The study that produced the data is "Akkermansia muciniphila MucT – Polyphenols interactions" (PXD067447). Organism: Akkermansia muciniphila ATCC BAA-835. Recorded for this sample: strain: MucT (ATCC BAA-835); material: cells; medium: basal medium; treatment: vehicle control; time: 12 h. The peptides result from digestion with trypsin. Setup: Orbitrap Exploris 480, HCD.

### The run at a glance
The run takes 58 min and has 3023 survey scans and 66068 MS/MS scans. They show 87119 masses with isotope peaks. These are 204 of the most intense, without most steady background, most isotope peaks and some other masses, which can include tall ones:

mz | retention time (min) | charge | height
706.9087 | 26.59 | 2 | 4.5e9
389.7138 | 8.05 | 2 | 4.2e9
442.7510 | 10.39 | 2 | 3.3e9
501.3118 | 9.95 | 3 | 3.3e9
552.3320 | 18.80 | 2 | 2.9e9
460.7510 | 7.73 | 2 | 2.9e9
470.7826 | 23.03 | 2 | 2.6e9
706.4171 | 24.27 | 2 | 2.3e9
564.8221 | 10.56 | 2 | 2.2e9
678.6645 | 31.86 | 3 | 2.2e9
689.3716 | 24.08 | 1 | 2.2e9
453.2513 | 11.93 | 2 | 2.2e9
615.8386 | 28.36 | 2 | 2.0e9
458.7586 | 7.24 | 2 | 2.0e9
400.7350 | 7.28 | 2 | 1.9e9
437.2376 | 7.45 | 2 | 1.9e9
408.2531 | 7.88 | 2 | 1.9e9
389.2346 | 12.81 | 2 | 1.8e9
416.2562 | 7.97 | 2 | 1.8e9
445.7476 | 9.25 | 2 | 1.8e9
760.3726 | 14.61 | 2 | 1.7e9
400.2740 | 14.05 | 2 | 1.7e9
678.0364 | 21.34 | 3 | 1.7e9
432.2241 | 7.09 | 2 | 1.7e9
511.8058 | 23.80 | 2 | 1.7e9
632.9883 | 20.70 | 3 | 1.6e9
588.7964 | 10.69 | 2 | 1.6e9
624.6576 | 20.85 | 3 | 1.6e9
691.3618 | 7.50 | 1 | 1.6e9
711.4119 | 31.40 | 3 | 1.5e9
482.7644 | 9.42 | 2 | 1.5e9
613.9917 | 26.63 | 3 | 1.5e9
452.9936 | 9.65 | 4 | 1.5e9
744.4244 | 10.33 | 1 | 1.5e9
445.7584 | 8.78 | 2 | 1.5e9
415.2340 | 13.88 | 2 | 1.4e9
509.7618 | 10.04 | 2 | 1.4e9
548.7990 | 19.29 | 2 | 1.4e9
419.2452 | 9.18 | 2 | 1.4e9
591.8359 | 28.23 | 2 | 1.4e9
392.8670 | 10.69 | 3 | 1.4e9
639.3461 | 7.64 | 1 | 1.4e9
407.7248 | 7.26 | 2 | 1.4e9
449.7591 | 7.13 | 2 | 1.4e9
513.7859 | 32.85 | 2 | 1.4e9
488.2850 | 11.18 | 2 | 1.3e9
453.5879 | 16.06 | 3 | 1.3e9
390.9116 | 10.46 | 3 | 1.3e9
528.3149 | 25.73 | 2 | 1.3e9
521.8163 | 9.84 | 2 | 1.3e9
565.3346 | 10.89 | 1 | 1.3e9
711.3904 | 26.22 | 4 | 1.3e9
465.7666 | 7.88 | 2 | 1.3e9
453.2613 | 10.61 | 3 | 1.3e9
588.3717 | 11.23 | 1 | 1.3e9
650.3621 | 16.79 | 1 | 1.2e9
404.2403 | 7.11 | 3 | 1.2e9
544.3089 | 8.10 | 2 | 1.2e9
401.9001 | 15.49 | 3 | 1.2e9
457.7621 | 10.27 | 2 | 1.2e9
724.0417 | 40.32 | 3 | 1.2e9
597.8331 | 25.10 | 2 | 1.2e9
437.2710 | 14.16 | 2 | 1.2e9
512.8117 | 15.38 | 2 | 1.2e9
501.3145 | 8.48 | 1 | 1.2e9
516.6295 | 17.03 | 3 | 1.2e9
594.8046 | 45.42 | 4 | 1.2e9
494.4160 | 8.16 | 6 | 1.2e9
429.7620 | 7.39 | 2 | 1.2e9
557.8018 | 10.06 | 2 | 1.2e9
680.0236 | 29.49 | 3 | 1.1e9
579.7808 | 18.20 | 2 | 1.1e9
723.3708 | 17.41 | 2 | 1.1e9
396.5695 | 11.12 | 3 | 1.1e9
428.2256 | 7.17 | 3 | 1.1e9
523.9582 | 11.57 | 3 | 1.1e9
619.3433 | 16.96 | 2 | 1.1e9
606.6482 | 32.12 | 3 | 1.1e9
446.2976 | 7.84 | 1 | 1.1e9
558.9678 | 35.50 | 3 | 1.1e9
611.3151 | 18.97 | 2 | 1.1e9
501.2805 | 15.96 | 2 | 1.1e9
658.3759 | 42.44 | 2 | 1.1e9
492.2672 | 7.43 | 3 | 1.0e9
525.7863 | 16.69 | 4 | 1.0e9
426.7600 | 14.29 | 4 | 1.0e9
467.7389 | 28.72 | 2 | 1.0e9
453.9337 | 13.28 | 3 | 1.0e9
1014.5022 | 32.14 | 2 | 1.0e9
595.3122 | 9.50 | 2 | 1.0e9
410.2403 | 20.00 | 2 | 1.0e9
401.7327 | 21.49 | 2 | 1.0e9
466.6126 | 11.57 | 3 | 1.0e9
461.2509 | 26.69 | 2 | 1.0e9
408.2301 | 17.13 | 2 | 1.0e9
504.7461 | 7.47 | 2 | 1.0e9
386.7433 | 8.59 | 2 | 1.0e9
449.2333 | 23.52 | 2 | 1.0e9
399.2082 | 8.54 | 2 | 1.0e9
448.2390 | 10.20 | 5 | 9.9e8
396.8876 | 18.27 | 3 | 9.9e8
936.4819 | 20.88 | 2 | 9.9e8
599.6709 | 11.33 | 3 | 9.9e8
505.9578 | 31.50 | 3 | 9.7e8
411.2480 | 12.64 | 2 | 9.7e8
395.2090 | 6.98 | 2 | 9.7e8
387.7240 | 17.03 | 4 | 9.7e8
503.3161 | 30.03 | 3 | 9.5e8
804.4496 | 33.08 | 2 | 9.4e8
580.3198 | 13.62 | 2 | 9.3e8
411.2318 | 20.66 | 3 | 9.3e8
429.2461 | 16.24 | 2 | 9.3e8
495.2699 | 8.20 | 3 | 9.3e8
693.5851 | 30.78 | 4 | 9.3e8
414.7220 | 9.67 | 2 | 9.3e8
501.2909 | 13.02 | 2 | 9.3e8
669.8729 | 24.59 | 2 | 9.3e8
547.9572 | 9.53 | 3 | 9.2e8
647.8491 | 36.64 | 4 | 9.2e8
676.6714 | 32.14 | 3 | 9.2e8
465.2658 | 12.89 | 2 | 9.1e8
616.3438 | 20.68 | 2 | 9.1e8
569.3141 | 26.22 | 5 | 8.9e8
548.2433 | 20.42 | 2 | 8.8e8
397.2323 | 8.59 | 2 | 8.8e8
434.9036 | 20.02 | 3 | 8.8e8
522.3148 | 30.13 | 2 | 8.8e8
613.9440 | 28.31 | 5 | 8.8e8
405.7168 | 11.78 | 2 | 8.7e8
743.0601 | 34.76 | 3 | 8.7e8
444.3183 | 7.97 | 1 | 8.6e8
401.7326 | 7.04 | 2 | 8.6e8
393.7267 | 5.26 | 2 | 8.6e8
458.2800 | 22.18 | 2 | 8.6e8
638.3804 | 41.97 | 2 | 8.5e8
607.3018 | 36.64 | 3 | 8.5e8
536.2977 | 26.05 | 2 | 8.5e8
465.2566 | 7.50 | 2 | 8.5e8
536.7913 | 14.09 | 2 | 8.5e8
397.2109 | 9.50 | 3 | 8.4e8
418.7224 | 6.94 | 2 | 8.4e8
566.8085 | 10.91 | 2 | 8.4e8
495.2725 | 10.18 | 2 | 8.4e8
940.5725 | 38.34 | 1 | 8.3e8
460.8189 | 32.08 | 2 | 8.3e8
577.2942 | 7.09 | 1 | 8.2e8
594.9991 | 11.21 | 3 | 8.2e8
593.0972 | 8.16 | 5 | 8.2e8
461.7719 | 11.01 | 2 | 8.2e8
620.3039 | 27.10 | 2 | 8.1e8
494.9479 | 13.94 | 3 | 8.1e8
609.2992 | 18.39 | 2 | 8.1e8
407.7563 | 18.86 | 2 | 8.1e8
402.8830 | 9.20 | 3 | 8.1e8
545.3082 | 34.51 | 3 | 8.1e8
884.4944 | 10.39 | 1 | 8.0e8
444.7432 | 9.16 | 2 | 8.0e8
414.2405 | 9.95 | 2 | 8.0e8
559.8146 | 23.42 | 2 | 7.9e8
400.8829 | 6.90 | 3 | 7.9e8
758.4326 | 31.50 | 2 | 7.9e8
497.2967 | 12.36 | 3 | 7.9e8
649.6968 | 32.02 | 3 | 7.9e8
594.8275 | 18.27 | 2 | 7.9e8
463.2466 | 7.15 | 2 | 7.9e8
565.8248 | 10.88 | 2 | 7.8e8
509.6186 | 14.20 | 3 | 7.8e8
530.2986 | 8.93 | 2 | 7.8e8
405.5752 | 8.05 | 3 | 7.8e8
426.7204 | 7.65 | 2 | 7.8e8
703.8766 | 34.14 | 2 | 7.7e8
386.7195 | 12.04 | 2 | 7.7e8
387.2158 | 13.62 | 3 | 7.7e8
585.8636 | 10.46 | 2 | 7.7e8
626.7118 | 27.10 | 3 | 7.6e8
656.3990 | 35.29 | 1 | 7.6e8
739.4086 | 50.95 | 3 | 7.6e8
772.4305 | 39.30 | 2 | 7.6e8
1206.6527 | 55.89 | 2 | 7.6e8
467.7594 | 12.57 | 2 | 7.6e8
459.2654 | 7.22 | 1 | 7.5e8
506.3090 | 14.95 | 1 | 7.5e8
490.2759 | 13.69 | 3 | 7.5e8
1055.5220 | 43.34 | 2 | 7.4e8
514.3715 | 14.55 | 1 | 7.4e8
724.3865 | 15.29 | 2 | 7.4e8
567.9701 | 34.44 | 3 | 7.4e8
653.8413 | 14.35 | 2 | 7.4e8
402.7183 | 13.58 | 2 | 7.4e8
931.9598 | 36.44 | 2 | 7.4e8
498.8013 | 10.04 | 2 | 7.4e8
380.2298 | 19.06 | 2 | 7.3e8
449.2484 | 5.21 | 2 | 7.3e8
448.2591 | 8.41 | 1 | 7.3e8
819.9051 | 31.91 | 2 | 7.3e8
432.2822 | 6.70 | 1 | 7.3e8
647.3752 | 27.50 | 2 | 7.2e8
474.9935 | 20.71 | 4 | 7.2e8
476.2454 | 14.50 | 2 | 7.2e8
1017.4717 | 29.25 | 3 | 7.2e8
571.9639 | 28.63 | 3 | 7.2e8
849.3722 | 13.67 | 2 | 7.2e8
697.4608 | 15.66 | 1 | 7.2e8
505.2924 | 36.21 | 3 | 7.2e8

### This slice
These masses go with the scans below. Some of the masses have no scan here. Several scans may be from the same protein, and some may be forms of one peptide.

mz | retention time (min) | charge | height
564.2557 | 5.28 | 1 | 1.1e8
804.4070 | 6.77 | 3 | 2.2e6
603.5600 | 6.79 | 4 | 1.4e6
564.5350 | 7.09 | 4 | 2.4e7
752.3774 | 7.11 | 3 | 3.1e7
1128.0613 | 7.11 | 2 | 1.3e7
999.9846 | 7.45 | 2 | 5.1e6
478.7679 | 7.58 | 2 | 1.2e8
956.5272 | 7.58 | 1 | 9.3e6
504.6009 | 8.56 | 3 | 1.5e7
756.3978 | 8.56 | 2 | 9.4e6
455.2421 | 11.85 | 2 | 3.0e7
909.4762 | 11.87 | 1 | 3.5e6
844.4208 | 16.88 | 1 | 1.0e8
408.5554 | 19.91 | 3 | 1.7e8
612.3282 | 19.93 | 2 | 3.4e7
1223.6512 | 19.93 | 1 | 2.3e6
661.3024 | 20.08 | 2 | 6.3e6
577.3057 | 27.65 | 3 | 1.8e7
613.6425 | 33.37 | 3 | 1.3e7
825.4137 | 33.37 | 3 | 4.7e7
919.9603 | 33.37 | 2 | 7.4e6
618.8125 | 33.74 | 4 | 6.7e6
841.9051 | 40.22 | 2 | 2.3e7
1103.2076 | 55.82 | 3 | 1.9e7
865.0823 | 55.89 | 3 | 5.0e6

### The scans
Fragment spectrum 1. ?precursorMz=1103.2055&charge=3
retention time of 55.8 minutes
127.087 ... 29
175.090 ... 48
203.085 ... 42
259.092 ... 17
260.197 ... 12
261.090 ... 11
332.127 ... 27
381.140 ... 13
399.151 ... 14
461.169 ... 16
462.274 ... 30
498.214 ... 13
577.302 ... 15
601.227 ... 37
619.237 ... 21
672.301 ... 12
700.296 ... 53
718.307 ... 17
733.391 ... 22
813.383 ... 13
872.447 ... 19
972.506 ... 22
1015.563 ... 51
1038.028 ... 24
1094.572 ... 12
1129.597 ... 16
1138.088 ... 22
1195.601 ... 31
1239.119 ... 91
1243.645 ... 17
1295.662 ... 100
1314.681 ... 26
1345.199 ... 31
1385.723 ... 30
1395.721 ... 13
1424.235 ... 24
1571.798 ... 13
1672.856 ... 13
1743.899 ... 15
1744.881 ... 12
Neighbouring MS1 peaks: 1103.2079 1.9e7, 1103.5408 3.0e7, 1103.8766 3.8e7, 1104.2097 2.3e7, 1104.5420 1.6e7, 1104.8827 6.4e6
Annotation:
175.090 → a2
203.085 → b2
259.092 → int EE
260.197 → y2
261.090 → int ME
332.127 → b3
461.169 → b4
462.274 → y4
577.302 → y5
601.227 → b6-H2O
619.237 → b6
700.296 → b7-H2O
718.307 → b7
733.391 → y7
813.383 → b8-H2O
872.447 → y17++
972.506 → y19++
1015.563 → y10
1038.028 → y20++
1094.572 → y21++
1129.597 → y11
1138.088 → y22++
1195.601 → y23++
1239.119 → y24++
1243.645 → y12
1295.662 → y25++
1314.681 → y13
1345.199 → y26++
1385.723 → y14
1395.721 → y27++
1424.235 → y28++
1571.798 → y15
1672.856 → y16
1743.899 → y17
Ranked matches:
1) AMEEGTVLSDSLMSIATWAANNPGKGVDAMLK - 0.99
From: Uncharacterized protein (Amuc_1704, B2UMG6)

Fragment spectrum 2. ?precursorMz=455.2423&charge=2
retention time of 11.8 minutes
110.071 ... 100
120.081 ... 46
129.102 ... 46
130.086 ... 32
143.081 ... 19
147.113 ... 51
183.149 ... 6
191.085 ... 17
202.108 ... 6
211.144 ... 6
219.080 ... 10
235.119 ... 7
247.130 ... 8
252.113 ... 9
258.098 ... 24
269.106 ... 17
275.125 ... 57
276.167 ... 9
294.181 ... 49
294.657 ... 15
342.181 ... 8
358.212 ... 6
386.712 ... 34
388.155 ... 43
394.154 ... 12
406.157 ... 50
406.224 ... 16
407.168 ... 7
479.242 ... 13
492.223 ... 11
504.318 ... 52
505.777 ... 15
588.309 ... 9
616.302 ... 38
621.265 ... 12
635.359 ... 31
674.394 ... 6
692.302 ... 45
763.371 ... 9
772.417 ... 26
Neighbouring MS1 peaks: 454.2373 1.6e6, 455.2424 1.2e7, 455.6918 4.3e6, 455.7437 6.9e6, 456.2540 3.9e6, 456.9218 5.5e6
Annotation:
110.071 → imm. H
120.081 → imm. F
129.102 → y1-H2O
130.086 → y1-NH3
147.113 → y1
183.149 → int PI-CO
211.144 → int PI
247.130 → a2
252.113 → b4++
269.106 → int HM
275.125 → b2
294.181 → y2
342.181 → int MPI
358.212 → int PIF
386.712 → y6++
388.155 → b3-H2O
479.242 → int HMPI
504.318 → y4
588.309 → a5
616.302 → b5
635.359 → y5
763.371 → b6
772.417 → y6
Ranked matches:
1) HHMPIFK - 0.99
From: Uncharacterized protein (Amuc_1704, B2UMG6)

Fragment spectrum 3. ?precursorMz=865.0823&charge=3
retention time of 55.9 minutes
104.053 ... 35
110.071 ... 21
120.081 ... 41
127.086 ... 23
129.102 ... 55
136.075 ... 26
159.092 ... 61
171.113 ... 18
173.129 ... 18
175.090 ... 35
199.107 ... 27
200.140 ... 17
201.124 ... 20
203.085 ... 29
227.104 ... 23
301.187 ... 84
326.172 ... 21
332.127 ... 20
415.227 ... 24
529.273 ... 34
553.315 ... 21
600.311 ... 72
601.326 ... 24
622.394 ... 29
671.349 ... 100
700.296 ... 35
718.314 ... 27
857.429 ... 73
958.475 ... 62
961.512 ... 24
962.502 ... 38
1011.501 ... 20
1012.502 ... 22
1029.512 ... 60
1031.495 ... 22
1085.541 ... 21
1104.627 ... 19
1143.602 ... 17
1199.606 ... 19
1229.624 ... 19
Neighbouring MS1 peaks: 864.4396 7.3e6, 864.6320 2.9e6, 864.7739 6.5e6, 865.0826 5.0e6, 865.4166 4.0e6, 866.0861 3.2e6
Relative to scan 1, this peptide measures about 714.37 Da lighter. The peaks in common include scan 1's b2, b3 and b7. Shifted by that mass: that scan's y10 to 301.187 (y3 here), y11 to 415.227 (y4 here), y12 to 529.273 (y5 here), y13 to 600.311 (y6 here), y14 to 671.349 (y7 here).
Annotation:
104.053 → imm. M
129.102 → y1-H2O
159.092 → imm. W
173.129 → int TV-CO
175.090 → a2
201.124 → int TV
203.085 → b2
301.187 → y3
332.127 → b3
415.227 → y4
529.273 → y5
600.311 → y6
671.349 → y7
700.296 → b7-H2O
718.314 → b7
857.429 → y8
958.475 → y9
1011.501 → y10-H2O
1012.502 → y10-H2O isotope
1029.512 → y10
1229.624 → y12
Ranked matches:
1) AMEEGTVLSDSLMSIATWAANNPGK - 0.99
From: Uncharacterized protein (Amuc_1704, B2UMG6)

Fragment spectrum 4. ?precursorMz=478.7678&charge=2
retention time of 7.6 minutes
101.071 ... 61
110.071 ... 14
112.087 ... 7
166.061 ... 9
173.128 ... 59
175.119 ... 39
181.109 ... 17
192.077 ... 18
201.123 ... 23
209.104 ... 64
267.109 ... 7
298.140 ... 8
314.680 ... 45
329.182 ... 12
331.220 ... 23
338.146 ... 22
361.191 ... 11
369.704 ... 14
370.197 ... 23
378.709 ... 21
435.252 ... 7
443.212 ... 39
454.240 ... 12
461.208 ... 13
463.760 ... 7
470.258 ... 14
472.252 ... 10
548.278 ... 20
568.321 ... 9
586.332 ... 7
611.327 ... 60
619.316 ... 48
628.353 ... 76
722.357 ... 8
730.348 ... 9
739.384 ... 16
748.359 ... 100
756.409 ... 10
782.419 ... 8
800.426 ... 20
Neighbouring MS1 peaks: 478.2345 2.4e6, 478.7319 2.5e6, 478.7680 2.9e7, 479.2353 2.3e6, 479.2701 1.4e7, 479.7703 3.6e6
Annotation:
101.071 → imm. Q
112.087 → imm. R-NH3
173.128 → a2
175.119 → y1
201.123 → b2
298.140 → int PAE
314.680 → y5++
329.182 → b3
331.220 → y2
369.704 → y6-H2O++
370.197 → y6-NH3++
378.709 → y6++
435.252 → y7++
454.240 → int PAER
470.258 → precursor-NH3++
611.327 → y5-NH3
628.353 → y5
739.384 → y6-NH3
756.409 → y6
782.419 → b7
Ranked matches:
1) SLQPAERR - 0.99
From: Glutamine--tRNA ligase (glnS, B2UNE7)

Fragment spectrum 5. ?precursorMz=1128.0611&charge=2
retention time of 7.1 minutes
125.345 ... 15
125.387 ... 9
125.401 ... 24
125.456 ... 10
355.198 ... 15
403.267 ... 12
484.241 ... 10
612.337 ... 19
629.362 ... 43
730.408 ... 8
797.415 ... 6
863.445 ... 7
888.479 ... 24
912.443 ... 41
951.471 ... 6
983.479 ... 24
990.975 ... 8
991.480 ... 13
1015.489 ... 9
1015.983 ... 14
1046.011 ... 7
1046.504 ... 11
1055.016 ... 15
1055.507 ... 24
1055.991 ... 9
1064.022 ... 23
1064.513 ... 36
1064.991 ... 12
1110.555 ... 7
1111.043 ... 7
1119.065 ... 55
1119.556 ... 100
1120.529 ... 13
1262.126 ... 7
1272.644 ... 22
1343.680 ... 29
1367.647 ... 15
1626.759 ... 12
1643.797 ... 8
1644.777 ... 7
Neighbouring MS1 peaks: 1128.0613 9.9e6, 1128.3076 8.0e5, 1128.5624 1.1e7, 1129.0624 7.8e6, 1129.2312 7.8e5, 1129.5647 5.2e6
Annotation:
355.198 → b3
403.267 → y3
484.241 → b4
612.337 → b5
629.362 → y5
730.408 → y6
797.415 → b7
888.479 → y8
912.443 → b8
983.479 → b9
990.975 → b19++
991.480 → b19++ isotope
1015.489 → y19++
1015.983 → y19++ isotope
1046.011 → b20-H2O++
1046.504 → b20-NH3++
1055.016 → b20++
1055.507 → y20-NH3++
1064.022 → y20++
1119.065 → precursor-H2O++
1119.556 → precursor-NH3++
1272.644 → y12
1343.680 → y13
1367.647 → b13
1626.759 → b16
1643.797 → y16
Ranked matches:
1) KPEEKGQDAPATDSATPEKQK - 0.99
From: Uncharacterized protein (Amuc_1704, B2UMG6)

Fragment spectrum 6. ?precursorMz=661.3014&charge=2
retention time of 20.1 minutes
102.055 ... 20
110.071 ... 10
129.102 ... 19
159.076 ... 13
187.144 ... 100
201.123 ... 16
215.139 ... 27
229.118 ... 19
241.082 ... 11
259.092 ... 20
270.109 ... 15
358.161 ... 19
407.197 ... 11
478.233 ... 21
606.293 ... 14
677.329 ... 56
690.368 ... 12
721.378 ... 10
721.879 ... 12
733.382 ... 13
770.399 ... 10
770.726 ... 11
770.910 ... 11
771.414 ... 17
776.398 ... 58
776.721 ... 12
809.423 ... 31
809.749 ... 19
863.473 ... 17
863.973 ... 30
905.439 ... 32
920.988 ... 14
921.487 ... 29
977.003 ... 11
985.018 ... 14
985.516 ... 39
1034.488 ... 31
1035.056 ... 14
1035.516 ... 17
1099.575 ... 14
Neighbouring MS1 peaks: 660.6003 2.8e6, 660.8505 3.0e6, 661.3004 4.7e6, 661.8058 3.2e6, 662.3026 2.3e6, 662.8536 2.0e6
Annotation:
102.055 → imm. E
129.102 → y1-H2O
159.076 → b2
270.109 → b3-H2O
358.161 → int EEV
407.197 → y3
478.233 → y4
606.293 → y5
677.329 → y6
776.398 → y7
905.439 → y8
1034.488 → y9
Ranked matches:
1) ASEEEVAQAMEK - 0.99
From: Uncharacterized protein (Amuc_1704, B2UMG6)

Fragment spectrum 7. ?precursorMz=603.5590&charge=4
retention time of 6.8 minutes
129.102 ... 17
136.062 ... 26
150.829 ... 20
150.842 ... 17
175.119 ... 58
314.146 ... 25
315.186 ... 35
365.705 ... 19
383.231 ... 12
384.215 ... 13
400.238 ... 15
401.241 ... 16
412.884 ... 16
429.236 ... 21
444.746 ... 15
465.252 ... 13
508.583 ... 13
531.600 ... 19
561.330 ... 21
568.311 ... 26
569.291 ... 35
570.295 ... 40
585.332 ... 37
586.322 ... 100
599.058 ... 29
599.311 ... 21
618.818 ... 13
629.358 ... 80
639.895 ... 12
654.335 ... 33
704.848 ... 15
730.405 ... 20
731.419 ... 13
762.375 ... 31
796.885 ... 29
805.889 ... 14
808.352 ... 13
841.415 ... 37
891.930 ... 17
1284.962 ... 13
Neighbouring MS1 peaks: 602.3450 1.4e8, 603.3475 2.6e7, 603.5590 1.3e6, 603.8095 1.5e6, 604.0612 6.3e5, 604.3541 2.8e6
Annotation:
129.102 → y1-H2O
315.186 → y5++
365.705 → y6++
412.884 → b11+++
444.746 → y8++
508.583 → b14+++
570.295 → b10++
599.058 → precursor-H2O++++
599.311 → precursor-NH3++++
618.818 → b11++
629.358 → y5
654.335 → b12++
730.405 → y6
762.375 → b14++
796.885 → b15-H2O++
805.889 → b15++
841.415 → b16++
891.930 → b17++
Ranked matches:
1) RKPEEKGQDAPATDSATPEKQK - 0.90
From: Uncharacterized protein (Amuc_1704, B2UMG6)

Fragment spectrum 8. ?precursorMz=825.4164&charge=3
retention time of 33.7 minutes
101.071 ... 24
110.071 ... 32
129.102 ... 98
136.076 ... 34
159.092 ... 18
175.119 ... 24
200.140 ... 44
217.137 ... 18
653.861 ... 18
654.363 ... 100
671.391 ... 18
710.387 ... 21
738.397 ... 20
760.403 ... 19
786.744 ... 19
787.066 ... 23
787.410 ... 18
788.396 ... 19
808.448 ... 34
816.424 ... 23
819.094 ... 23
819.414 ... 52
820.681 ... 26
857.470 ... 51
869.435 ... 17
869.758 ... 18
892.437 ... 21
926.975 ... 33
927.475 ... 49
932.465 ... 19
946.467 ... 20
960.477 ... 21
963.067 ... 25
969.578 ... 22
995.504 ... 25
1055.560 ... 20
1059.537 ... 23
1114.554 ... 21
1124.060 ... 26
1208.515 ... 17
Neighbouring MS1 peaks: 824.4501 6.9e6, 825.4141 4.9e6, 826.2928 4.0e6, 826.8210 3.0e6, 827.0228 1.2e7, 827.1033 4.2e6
Annotation:
101.071 → imm. Q
110.071 → imm. H
175.119 → y1
654.363 → y6-NH3
671.391 → y6
808.448 → y7
892.437 → b16-H2O++
960.477 → b8-H2O
1208.515 → b10
Ranked matches:
1) DFIRDMISDDLASGKHQAPVTR with an M+2 precursor - 0.60
2) something unlisted - 0.40
From: Glutamine--tRNA ligase (glnS, B2UNE7), if the peptide is right

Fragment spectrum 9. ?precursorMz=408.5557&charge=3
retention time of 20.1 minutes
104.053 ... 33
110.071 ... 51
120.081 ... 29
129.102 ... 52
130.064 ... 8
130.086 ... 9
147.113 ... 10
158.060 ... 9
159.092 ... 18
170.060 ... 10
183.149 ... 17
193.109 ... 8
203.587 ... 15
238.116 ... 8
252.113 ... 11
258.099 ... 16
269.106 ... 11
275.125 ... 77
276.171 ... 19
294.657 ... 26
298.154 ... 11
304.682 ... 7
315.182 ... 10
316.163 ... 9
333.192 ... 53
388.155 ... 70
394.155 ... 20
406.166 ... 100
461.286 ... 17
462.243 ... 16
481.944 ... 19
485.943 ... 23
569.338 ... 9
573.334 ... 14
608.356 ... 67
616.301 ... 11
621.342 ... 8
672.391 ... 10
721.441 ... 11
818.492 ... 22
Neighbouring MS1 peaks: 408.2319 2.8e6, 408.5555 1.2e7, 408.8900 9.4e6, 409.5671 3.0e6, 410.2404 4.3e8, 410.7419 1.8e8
Compared with scan 2, the neutral mass is about 314.18 Da heavier. Shared peaks include scan 2's b2, b4++, b5 and y1. Moved by the same mass: that scan's y2 to 608.356 (y4 here), y4 to 818.492 (y6 here).
Annotation:
104.053 → imm. M
110.071 → imm. H
120.081 → imm. F
129.102 → y1-H2O
130.086 → y1-NH3
147.113 → y1
159.092 → imm. W
203.587 → b3++
252.113 → b4++
269.106 → int HM
275.125 → b2
276.171 → int FK
304.682 → y4++
315.182 → y2-H2O
316.163 → y2-NH3
333.192 → y2
388.155 → b3-H2O
406.166 → b3
461.286 → y3
608.356 → y4
616.301 → b5
672.391 → int PIFKW
721.441 → y5
818.492 → y6
Ranked matches:
1) HHMPIFKWK - 0.99
From: Uncharacterized protein (Amuc_1704, B2UMG6)

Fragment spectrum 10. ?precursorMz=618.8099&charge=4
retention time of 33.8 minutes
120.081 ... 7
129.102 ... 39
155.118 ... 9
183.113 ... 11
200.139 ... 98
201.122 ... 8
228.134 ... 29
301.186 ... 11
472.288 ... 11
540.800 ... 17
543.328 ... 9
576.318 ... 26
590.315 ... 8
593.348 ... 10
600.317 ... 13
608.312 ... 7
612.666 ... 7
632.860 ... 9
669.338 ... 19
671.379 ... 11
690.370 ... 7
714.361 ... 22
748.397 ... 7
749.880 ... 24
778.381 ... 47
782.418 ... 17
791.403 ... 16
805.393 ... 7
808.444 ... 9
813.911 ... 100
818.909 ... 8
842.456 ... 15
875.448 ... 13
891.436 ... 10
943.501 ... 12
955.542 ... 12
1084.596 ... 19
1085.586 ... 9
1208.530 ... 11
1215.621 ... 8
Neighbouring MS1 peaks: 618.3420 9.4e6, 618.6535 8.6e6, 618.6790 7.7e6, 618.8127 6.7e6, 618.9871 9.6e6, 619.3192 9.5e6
Annotation:
120.081 → imm. F
228.134 → y4-NH3++
472.288 → y4
540.800 → y10++
543.328 → y5
576.318 → y11++
632.860 → y12++
671.379 → y6
690.370 → y13++
791.403 → y15++
808.444 → y7
891.436 → b7
1208.530 → b10
Ranked matches:
1) DFIRDMISDDLASGKHQAPVTR - 0.90
From: Glutamine--tRNA ligase (glnS, B2UNE7)
Another precursor seems to contribute: NIAGPWMELKNPCVGPK/3 at m/z 618.65, with y3 301.186, y6 600.317, y7 714.361, y8 842.456, y9 955.542, y11 1215.621

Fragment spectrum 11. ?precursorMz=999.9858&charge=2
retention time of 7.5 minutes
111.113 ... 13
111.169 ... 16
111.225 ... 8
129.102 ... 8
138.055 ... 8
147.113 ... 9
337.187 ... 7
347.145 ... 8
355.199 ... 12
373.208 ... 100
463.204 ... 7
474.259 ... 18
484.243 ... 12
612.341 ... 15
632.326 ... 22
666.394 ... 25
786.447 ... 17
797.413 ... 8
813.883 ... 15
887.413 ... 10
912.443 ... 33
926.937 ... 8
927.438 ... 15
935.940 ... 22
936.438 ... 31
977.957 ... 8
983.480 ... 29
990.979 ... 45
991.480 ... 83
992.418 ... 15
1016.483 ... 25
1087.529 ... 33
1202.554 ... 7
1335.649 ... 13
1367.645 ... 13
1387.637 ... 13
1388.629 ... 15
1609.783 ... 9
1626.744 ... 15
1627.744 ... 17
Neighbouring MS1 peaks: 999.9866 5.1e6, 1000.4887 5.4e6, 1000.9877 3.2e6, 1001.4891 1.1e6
Against scan 5, this peptide measures about 256.15 Da lighter. Recurring here: scan 5's b3, b4, b5, b7, b8, b9 and b13. Shifted by that mass, divided by the ion's charge: that scan's b20++ to 926.937 (b18++ here), y3 to 147.113 (y1 here), y5 to 373.208 (y3 here), y6 to 474.259 (y4 here), y8 to 632.326 (y6 here).
Annotation:
129.102 → y1-H2O
147.113 → y1
337.187 → b3-H2O
355.199 → b3
373.208 → y3
474.259 → y4
484.243 → b4
612.341 → b5
632.326 → y6
797.413 → b7
813.883 → b16++
887.413 → y17++
912.443 → b8
926.937 → b18++
927.438 → b18++ isotope
935.940 → y18++
936.438 → y18++ isotope
983.480 → b9
990.979 → precursor-H2O++
991.480 → precursor-NH3++
1016.483 → y10
1087.529 → y11
1202.554 → y12
1367.645 → b13
1387.637 → y14
1388.629 → y14 isotope
1627.744 → y16-NH3
Ranked matches:
1) KPEEKGQDAPATDSATPEK - 0.99
From: Uncharacterized protein (Amuc_1704, B2UMG6)

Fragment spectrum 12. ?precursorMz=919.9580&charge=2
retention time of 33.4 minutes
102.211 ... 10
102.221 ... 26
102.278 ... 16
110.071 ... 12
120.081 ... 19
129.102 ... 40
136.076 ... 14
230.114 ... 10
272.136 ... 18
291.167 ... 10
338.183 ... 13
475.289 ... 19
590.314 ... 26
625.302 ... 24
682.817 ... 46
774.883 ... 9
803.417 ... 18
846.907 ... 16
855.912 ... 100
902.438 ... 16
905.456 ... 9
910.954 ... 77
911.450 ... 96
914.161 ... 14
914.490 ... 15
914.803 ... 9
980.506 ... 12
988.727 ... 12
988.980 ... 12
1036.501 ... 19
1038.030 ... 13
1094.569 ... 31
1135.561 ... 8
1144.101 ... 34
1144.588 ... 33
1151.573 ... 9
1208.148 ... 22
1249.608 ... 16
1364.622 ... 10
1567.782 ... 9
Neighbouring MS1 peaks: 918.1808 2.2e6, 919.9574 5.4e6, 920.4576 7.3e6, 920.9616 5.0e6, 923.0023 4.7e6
Annotation:
120.081 → imm. F
129.102 → y1-H2O
272.136 → b2
291.167 → y3
475.289 → y5
590.314 → y6
625.302 → b10++
682.817 → b11++
774.883 → b13++
803.417 → b6
846.907 → b15++
905.456 → y9
910.954 → precursor-H2O++
911.450 → precursor-NH3++
1036.501 → y10
1249.608 → b10
1364.622 → b11
1567.782 → y14
Ranked matches:
1) RDFIRDMISDDLASGK - 0.90
From: Glutamine--tRNA ligase (glnS, B2UNE7)

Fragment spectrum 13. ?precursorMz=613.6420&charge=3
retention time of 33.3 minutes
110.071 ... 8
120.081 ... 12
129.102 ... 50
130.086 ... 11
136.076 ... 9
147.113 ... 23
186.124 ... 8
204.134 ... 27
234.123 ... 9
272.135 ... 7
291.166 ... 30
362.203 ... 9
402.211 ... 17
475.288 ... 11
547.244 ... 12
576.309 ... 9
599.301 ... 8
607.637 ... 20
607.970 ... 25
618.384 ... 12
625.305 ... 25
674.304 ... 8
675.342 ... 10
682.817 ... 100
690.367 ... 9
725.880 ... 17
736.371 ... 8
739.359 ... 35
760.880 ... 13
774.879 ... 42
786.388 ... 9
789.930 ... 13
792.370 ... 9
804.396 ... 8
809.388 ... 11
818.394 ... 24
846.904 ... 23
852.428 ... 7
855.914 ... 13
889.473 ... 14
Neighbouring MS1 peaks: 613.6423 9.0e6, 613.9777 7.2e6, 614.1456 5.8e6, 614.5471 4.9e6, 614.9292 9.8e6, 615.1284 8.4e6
The same neutral mass as scan 12, at another charge and at about the same time. Recurring here: that scan's b2, b10++, b11++, b13++, b15++, y3 and y5.
Annotation:
120.081 → imm. F
129.102 → y1-H2O
130.086 → y1-NH3
147.113 → y1
186.124 → y2-H2O
204.134 → y2
272.135 → b2
291.166 → y3
362.203 → y4
402.211 → b6++
475.288 → y5
607.637 → precursor-H2O+++
607.970 → precursor-NH3+++
625.305 → b10++
674.304 → b11-NH3++
682.817 → b11++
739.359 → b12++
774.879 → b13++
786.388 → b6-NH3
792.370 → y8
809.388 → b14-H2O++
818.394 → b14++
846.904 → b15++
Ranked matches:
1) RDFIRDMISDDLASGK - 0.99
From: Glutamine--tRNA ligase (glnS, B2UNE7)
Another precursor seems to contribute: NFKAEVYVLTKEEGGR/3 at m/z 613.99, with y5 547.244, y6 675.342, b7 852.428, y8 889.473

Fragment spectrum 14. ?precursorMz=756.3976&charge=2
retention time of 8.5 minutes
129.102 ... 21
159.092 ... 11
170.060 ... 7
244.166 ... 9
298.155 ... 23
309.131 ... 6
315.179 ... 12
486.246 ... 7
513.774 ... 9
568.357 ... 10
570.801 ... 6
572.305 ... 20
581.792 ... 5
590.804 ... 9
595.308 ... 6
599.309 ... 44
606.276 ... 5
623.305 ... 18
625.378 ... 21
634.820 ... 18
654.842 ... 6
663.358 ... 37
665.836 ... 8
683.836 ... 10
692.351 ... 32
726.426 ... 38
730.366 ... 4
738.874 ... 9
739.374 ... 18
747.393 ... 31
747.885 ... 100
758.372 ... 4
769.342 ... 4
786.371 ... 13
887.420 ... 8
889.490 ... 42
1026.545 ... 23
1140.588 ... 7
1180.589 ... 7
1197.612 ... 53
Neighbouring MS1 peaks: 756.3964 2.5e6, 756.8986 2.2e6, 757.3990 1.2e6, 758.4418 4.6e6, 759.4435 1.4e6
Annotation:
129.102 → y1-H2O
159.092 → imm. W
244.166 → y2
298.155 → b2-NH3
309.131 → int GNH
315.179 → b2
486.246 → b4
513.774 → y9++
568.357 → y5
570.801 → y10++
590.804 → y11-NH3++
595.308 → a5
599.309 → y11++
606.276 → b5-NH3
623.305 → b5
625.378 → y6
634.820 → b11++
654.842 → y12-NH3++
663.358 → y12++
726.426 → y7
747.393 → precursor-H2O++
747.885 → precursor-NH3++
758.372 → a6
769.342 → b6-NH3
786.371 → b6
887.420 → b7
889.490 → y8
1026.545 → y9
1140.588 → y10
1180.589 → y11-NH3
1197.612 → y11
Ranked matches:
1) WKGNHYTGPARPK - 0.99
From: Uncharacterized protein (Amuc_1704, B2UMG6)

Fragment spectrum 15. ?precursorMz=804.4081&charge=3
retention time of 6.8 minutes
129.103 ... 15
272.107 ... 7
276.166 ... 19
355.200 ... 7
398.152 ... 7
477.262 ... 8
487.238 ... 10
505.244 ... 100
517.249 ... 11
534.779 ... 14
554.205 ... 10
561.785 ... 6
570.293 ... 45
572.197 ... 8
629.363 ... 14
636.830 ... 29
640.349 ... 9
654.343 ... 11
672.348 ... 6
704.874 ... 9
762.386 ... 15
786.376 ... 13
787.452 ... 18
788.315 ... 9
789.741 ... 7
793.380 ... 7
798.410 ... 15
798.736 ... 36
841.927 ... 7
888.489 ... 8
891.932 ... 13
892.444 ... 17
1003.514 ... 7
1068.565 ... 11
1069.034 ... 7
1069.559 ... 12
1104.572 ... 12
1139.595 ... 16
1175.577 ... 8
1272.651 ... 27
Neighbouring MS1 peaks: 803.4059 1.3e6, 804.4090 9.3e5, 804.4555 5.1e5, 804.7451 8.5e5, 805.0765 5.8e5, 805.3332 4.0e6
The same neutral mass as scan 7, at another charge and at about the same time. The peaks in common include that scan's b10++, b12++, b14++, b17++ and y5.
Annotation:
129.103 → y1-H2O
355.200 → int KPE
477.262 → b8++
534.779 → b9++
561.785 → b10-NH3++
570.293 → b10++
629.363 → y5
636.830 → y12++
640.349 → b5
654.343 → b12++
672.348 → y13++
704.874 → b13++
762.386 → b14++
798.410 → precursor-H2O+++
798.736 → precursor-NH3+++
888.489 → y8
891.932 → b17++
1003.514 → y9
1068.565 → b9
1069.034 → b20++
1104.572 → y10
1139.595 → b10
1175.577 → y11
1272.651 → y12
Ranked matches:
1) RKPEEKGQDAPATDSATPEKQK - 0.90
From: Uncharacterized protein (Amuc_1704, B2UMG6)

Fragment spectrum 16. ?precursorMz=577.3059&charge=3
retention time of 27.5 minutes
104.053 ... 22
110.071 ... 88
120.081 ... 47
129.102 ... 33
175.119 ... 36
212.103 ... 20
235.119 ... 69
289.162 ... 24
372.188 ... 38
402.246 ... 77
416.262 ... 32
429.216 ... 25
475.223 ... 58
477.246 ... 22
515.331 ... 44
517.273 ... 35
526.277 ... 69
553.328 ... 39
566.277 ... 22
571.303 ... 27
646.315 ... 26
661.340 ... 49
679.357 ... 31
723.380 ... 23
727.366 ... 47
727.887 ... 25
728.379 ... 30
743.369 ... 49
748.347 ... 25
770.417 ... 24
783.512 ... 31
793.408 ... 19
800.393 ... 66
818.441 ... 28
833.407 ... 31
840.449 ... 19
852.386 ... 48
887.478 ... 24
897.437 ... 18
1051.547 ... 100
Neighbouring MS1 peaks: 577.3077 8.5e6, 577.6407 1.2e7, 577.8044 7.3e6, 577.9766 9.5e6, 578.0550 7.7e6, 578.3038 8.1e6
Annotation:
104.053 → imm. M
110.071 → imm. H
175.119 → y1
212.103 → int PN
235.119 → b2
416.262 → y4
429.216 → int PSML
526.277 → y9++
566.277 → b5
571.303 → precursor-H2O+++
679.357 → b6
727.366 → y6
840.449 → y7
1051.547 → y9
Ranked matches:
1) HPSMLIPNLC(+71.04)HGLAR - 0.75
2) something unlisted - 0.25
From: Uncharacterized protein (Amuc_1704, B2UMG6), if the peptide is right

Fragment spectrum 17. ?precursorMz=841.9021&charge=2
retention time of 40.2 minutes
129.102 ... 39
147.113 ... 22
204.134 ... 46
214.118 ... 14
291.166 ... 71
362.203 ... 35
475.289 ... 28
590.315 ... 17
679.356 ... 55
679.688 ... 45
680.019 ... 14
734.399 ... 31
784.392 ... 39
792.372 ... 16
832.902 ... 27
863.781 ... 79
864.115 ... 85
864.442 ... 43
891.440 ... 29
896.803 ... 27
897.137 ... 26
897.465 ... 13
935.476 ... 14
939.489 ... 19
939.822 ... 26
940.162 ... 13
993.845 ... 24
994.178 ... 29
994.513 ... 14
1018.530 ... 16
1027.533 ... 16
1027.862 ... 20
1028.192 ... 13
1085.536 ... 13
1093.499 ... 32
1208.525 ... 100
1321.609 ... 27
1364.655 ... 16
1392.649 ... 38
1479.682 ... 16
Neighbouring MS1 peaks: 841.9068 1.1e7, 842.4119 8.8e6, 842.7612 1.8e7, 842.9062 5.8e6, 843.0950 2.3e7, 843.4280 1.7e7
Against scan 12, this peptide measures about 156.11 Da lighter. Recurring here: that scan's y3, y5 and y6. Shifted by that mass: that scan's b10 to 1093.499 (b9 here), b11 to 1208.525 (b10 here).
Annotation:
129.102 → y1-H2O
147.113 → y1
204.134 → y2
291.166 → y3
362.203 → y4
475.289 → y5
590.315 → y6
784.392 → y14++
792.372 → y8
832.902 → precursor-H2O++
891.440 → b7
1093.499 → b9
1208.525 → b10
1321.609 → b11
1364.655 → a12
1392.649 → b12
1479.682 → b13
Ranked matches:
1) DFIRDMISDDLASGK - 0.90
From: Glutamine--tRNA ligase (glnS, B2UNE7)

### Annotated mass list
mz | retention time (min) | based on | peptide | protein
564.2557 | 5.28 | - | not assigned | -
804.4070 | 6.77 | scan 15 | RKPEEKGQDAPATDSATPEKQK | Uncharacterized protein (B2UMG6)
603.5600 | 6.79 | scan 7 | RKPEEKGQDAPATDSATPEKQK | Uncharacterized protein (B2UMG6)
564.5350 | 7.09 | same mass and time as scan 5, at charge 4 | KPEEKGQDAPATDSATPEKQK | Uncharacterized protein (B2UMG6)
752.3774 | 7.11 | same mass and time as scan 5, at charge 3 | KPEEKGQDAPATDSATPEKQK | Uncharacterized protein (B2UMG6)
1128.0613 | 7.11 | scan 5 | KPEEKGQDAPATDSATPEKQK | Uncharacterized protein (B2UMG6)
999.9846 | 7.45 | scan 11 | KPEEKGQDAPATDSATPEK | Uncharacterized protein (B2UMG6)
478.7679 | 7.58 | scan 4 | SLQPAERR | glnS
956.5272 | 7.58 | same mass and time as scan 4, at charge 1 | SLQPAERR | glnS
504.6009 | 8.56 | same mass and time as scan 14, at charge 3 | WKGNHYTGPARPK | Uncharacterized protein (B2UMG6)
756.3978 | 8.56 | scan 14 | WKGNHYTGPARPK | Uncharacterized protein (B2UMG6)
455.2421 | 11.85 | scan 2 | HHMPIFK | Uncharacterized protein (B2UMG6)
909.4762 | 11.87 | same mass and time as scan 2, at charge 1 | HHMPIFK | Uncharacterized protein (B2UMG6)
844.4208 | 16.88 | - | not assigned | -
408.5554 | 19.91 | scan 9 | HHMPIFKWK | Uncharacterized protein (B2UMG6)
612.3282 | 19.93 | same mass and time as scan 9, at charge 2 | HHMPIFKWK | Uncharacterized protein (B2UMG6)
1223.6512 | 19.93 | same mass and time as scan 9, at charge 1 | HHMPIFKWK | Uncharacterized protein (B2UMG6)
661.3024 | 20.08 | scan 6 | ASEEEVAQAMEK | Uncharacterized protein (B2UMG6)
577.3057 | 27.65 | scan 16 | HPSMLIPNLC(+71.04)HGLAR (uncertain) | Uncharacterized protein (B2UMG6), if the peptide is right
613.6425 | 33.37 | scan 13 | RDFIRDMISDDLASGK | glnS
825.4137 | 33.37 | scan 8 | DFIRDMISDDLASGKHQAPVTR with an M+2 precursor (uncertain) | glnS, if the peptide is right
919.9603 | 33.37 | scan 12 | RDFIRDMISDDLASGK | glnS
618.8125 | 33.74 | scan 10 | DFIRDMISDDLASGKHQAPVTR | glnS
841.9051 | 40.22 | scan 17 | DFIRDMISDDLASGK | glnS
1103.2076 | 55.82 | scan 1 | AMEEGTVLSDSLMSIATWAANNPGKGVDAMLK | Uncharacterized protein (B2UMG6)
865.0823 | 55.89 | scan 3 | AMEEGTVLSDSLMSIATWAANNPGK | Uncharacterized protein (B2UMG6)

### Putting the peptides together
- Scans 1, 2, 3, 5, 6, 7, 9, 11, 14 and 15: 9 peptides of Uncharacterized protein (Amuc_1704, B2UMG6). These scans cover residues 359-410, 421-432 and 478-499 of its 547 residues. Scan 16 may belong here too.
- Scans 4, 10, 12, 13 and 17: 4 peptides of Glutamine--tRNA ligase (glnS, B2UNE7). These scans cover residues 2-31 of its 559 residues. Scan 8 may belong here too.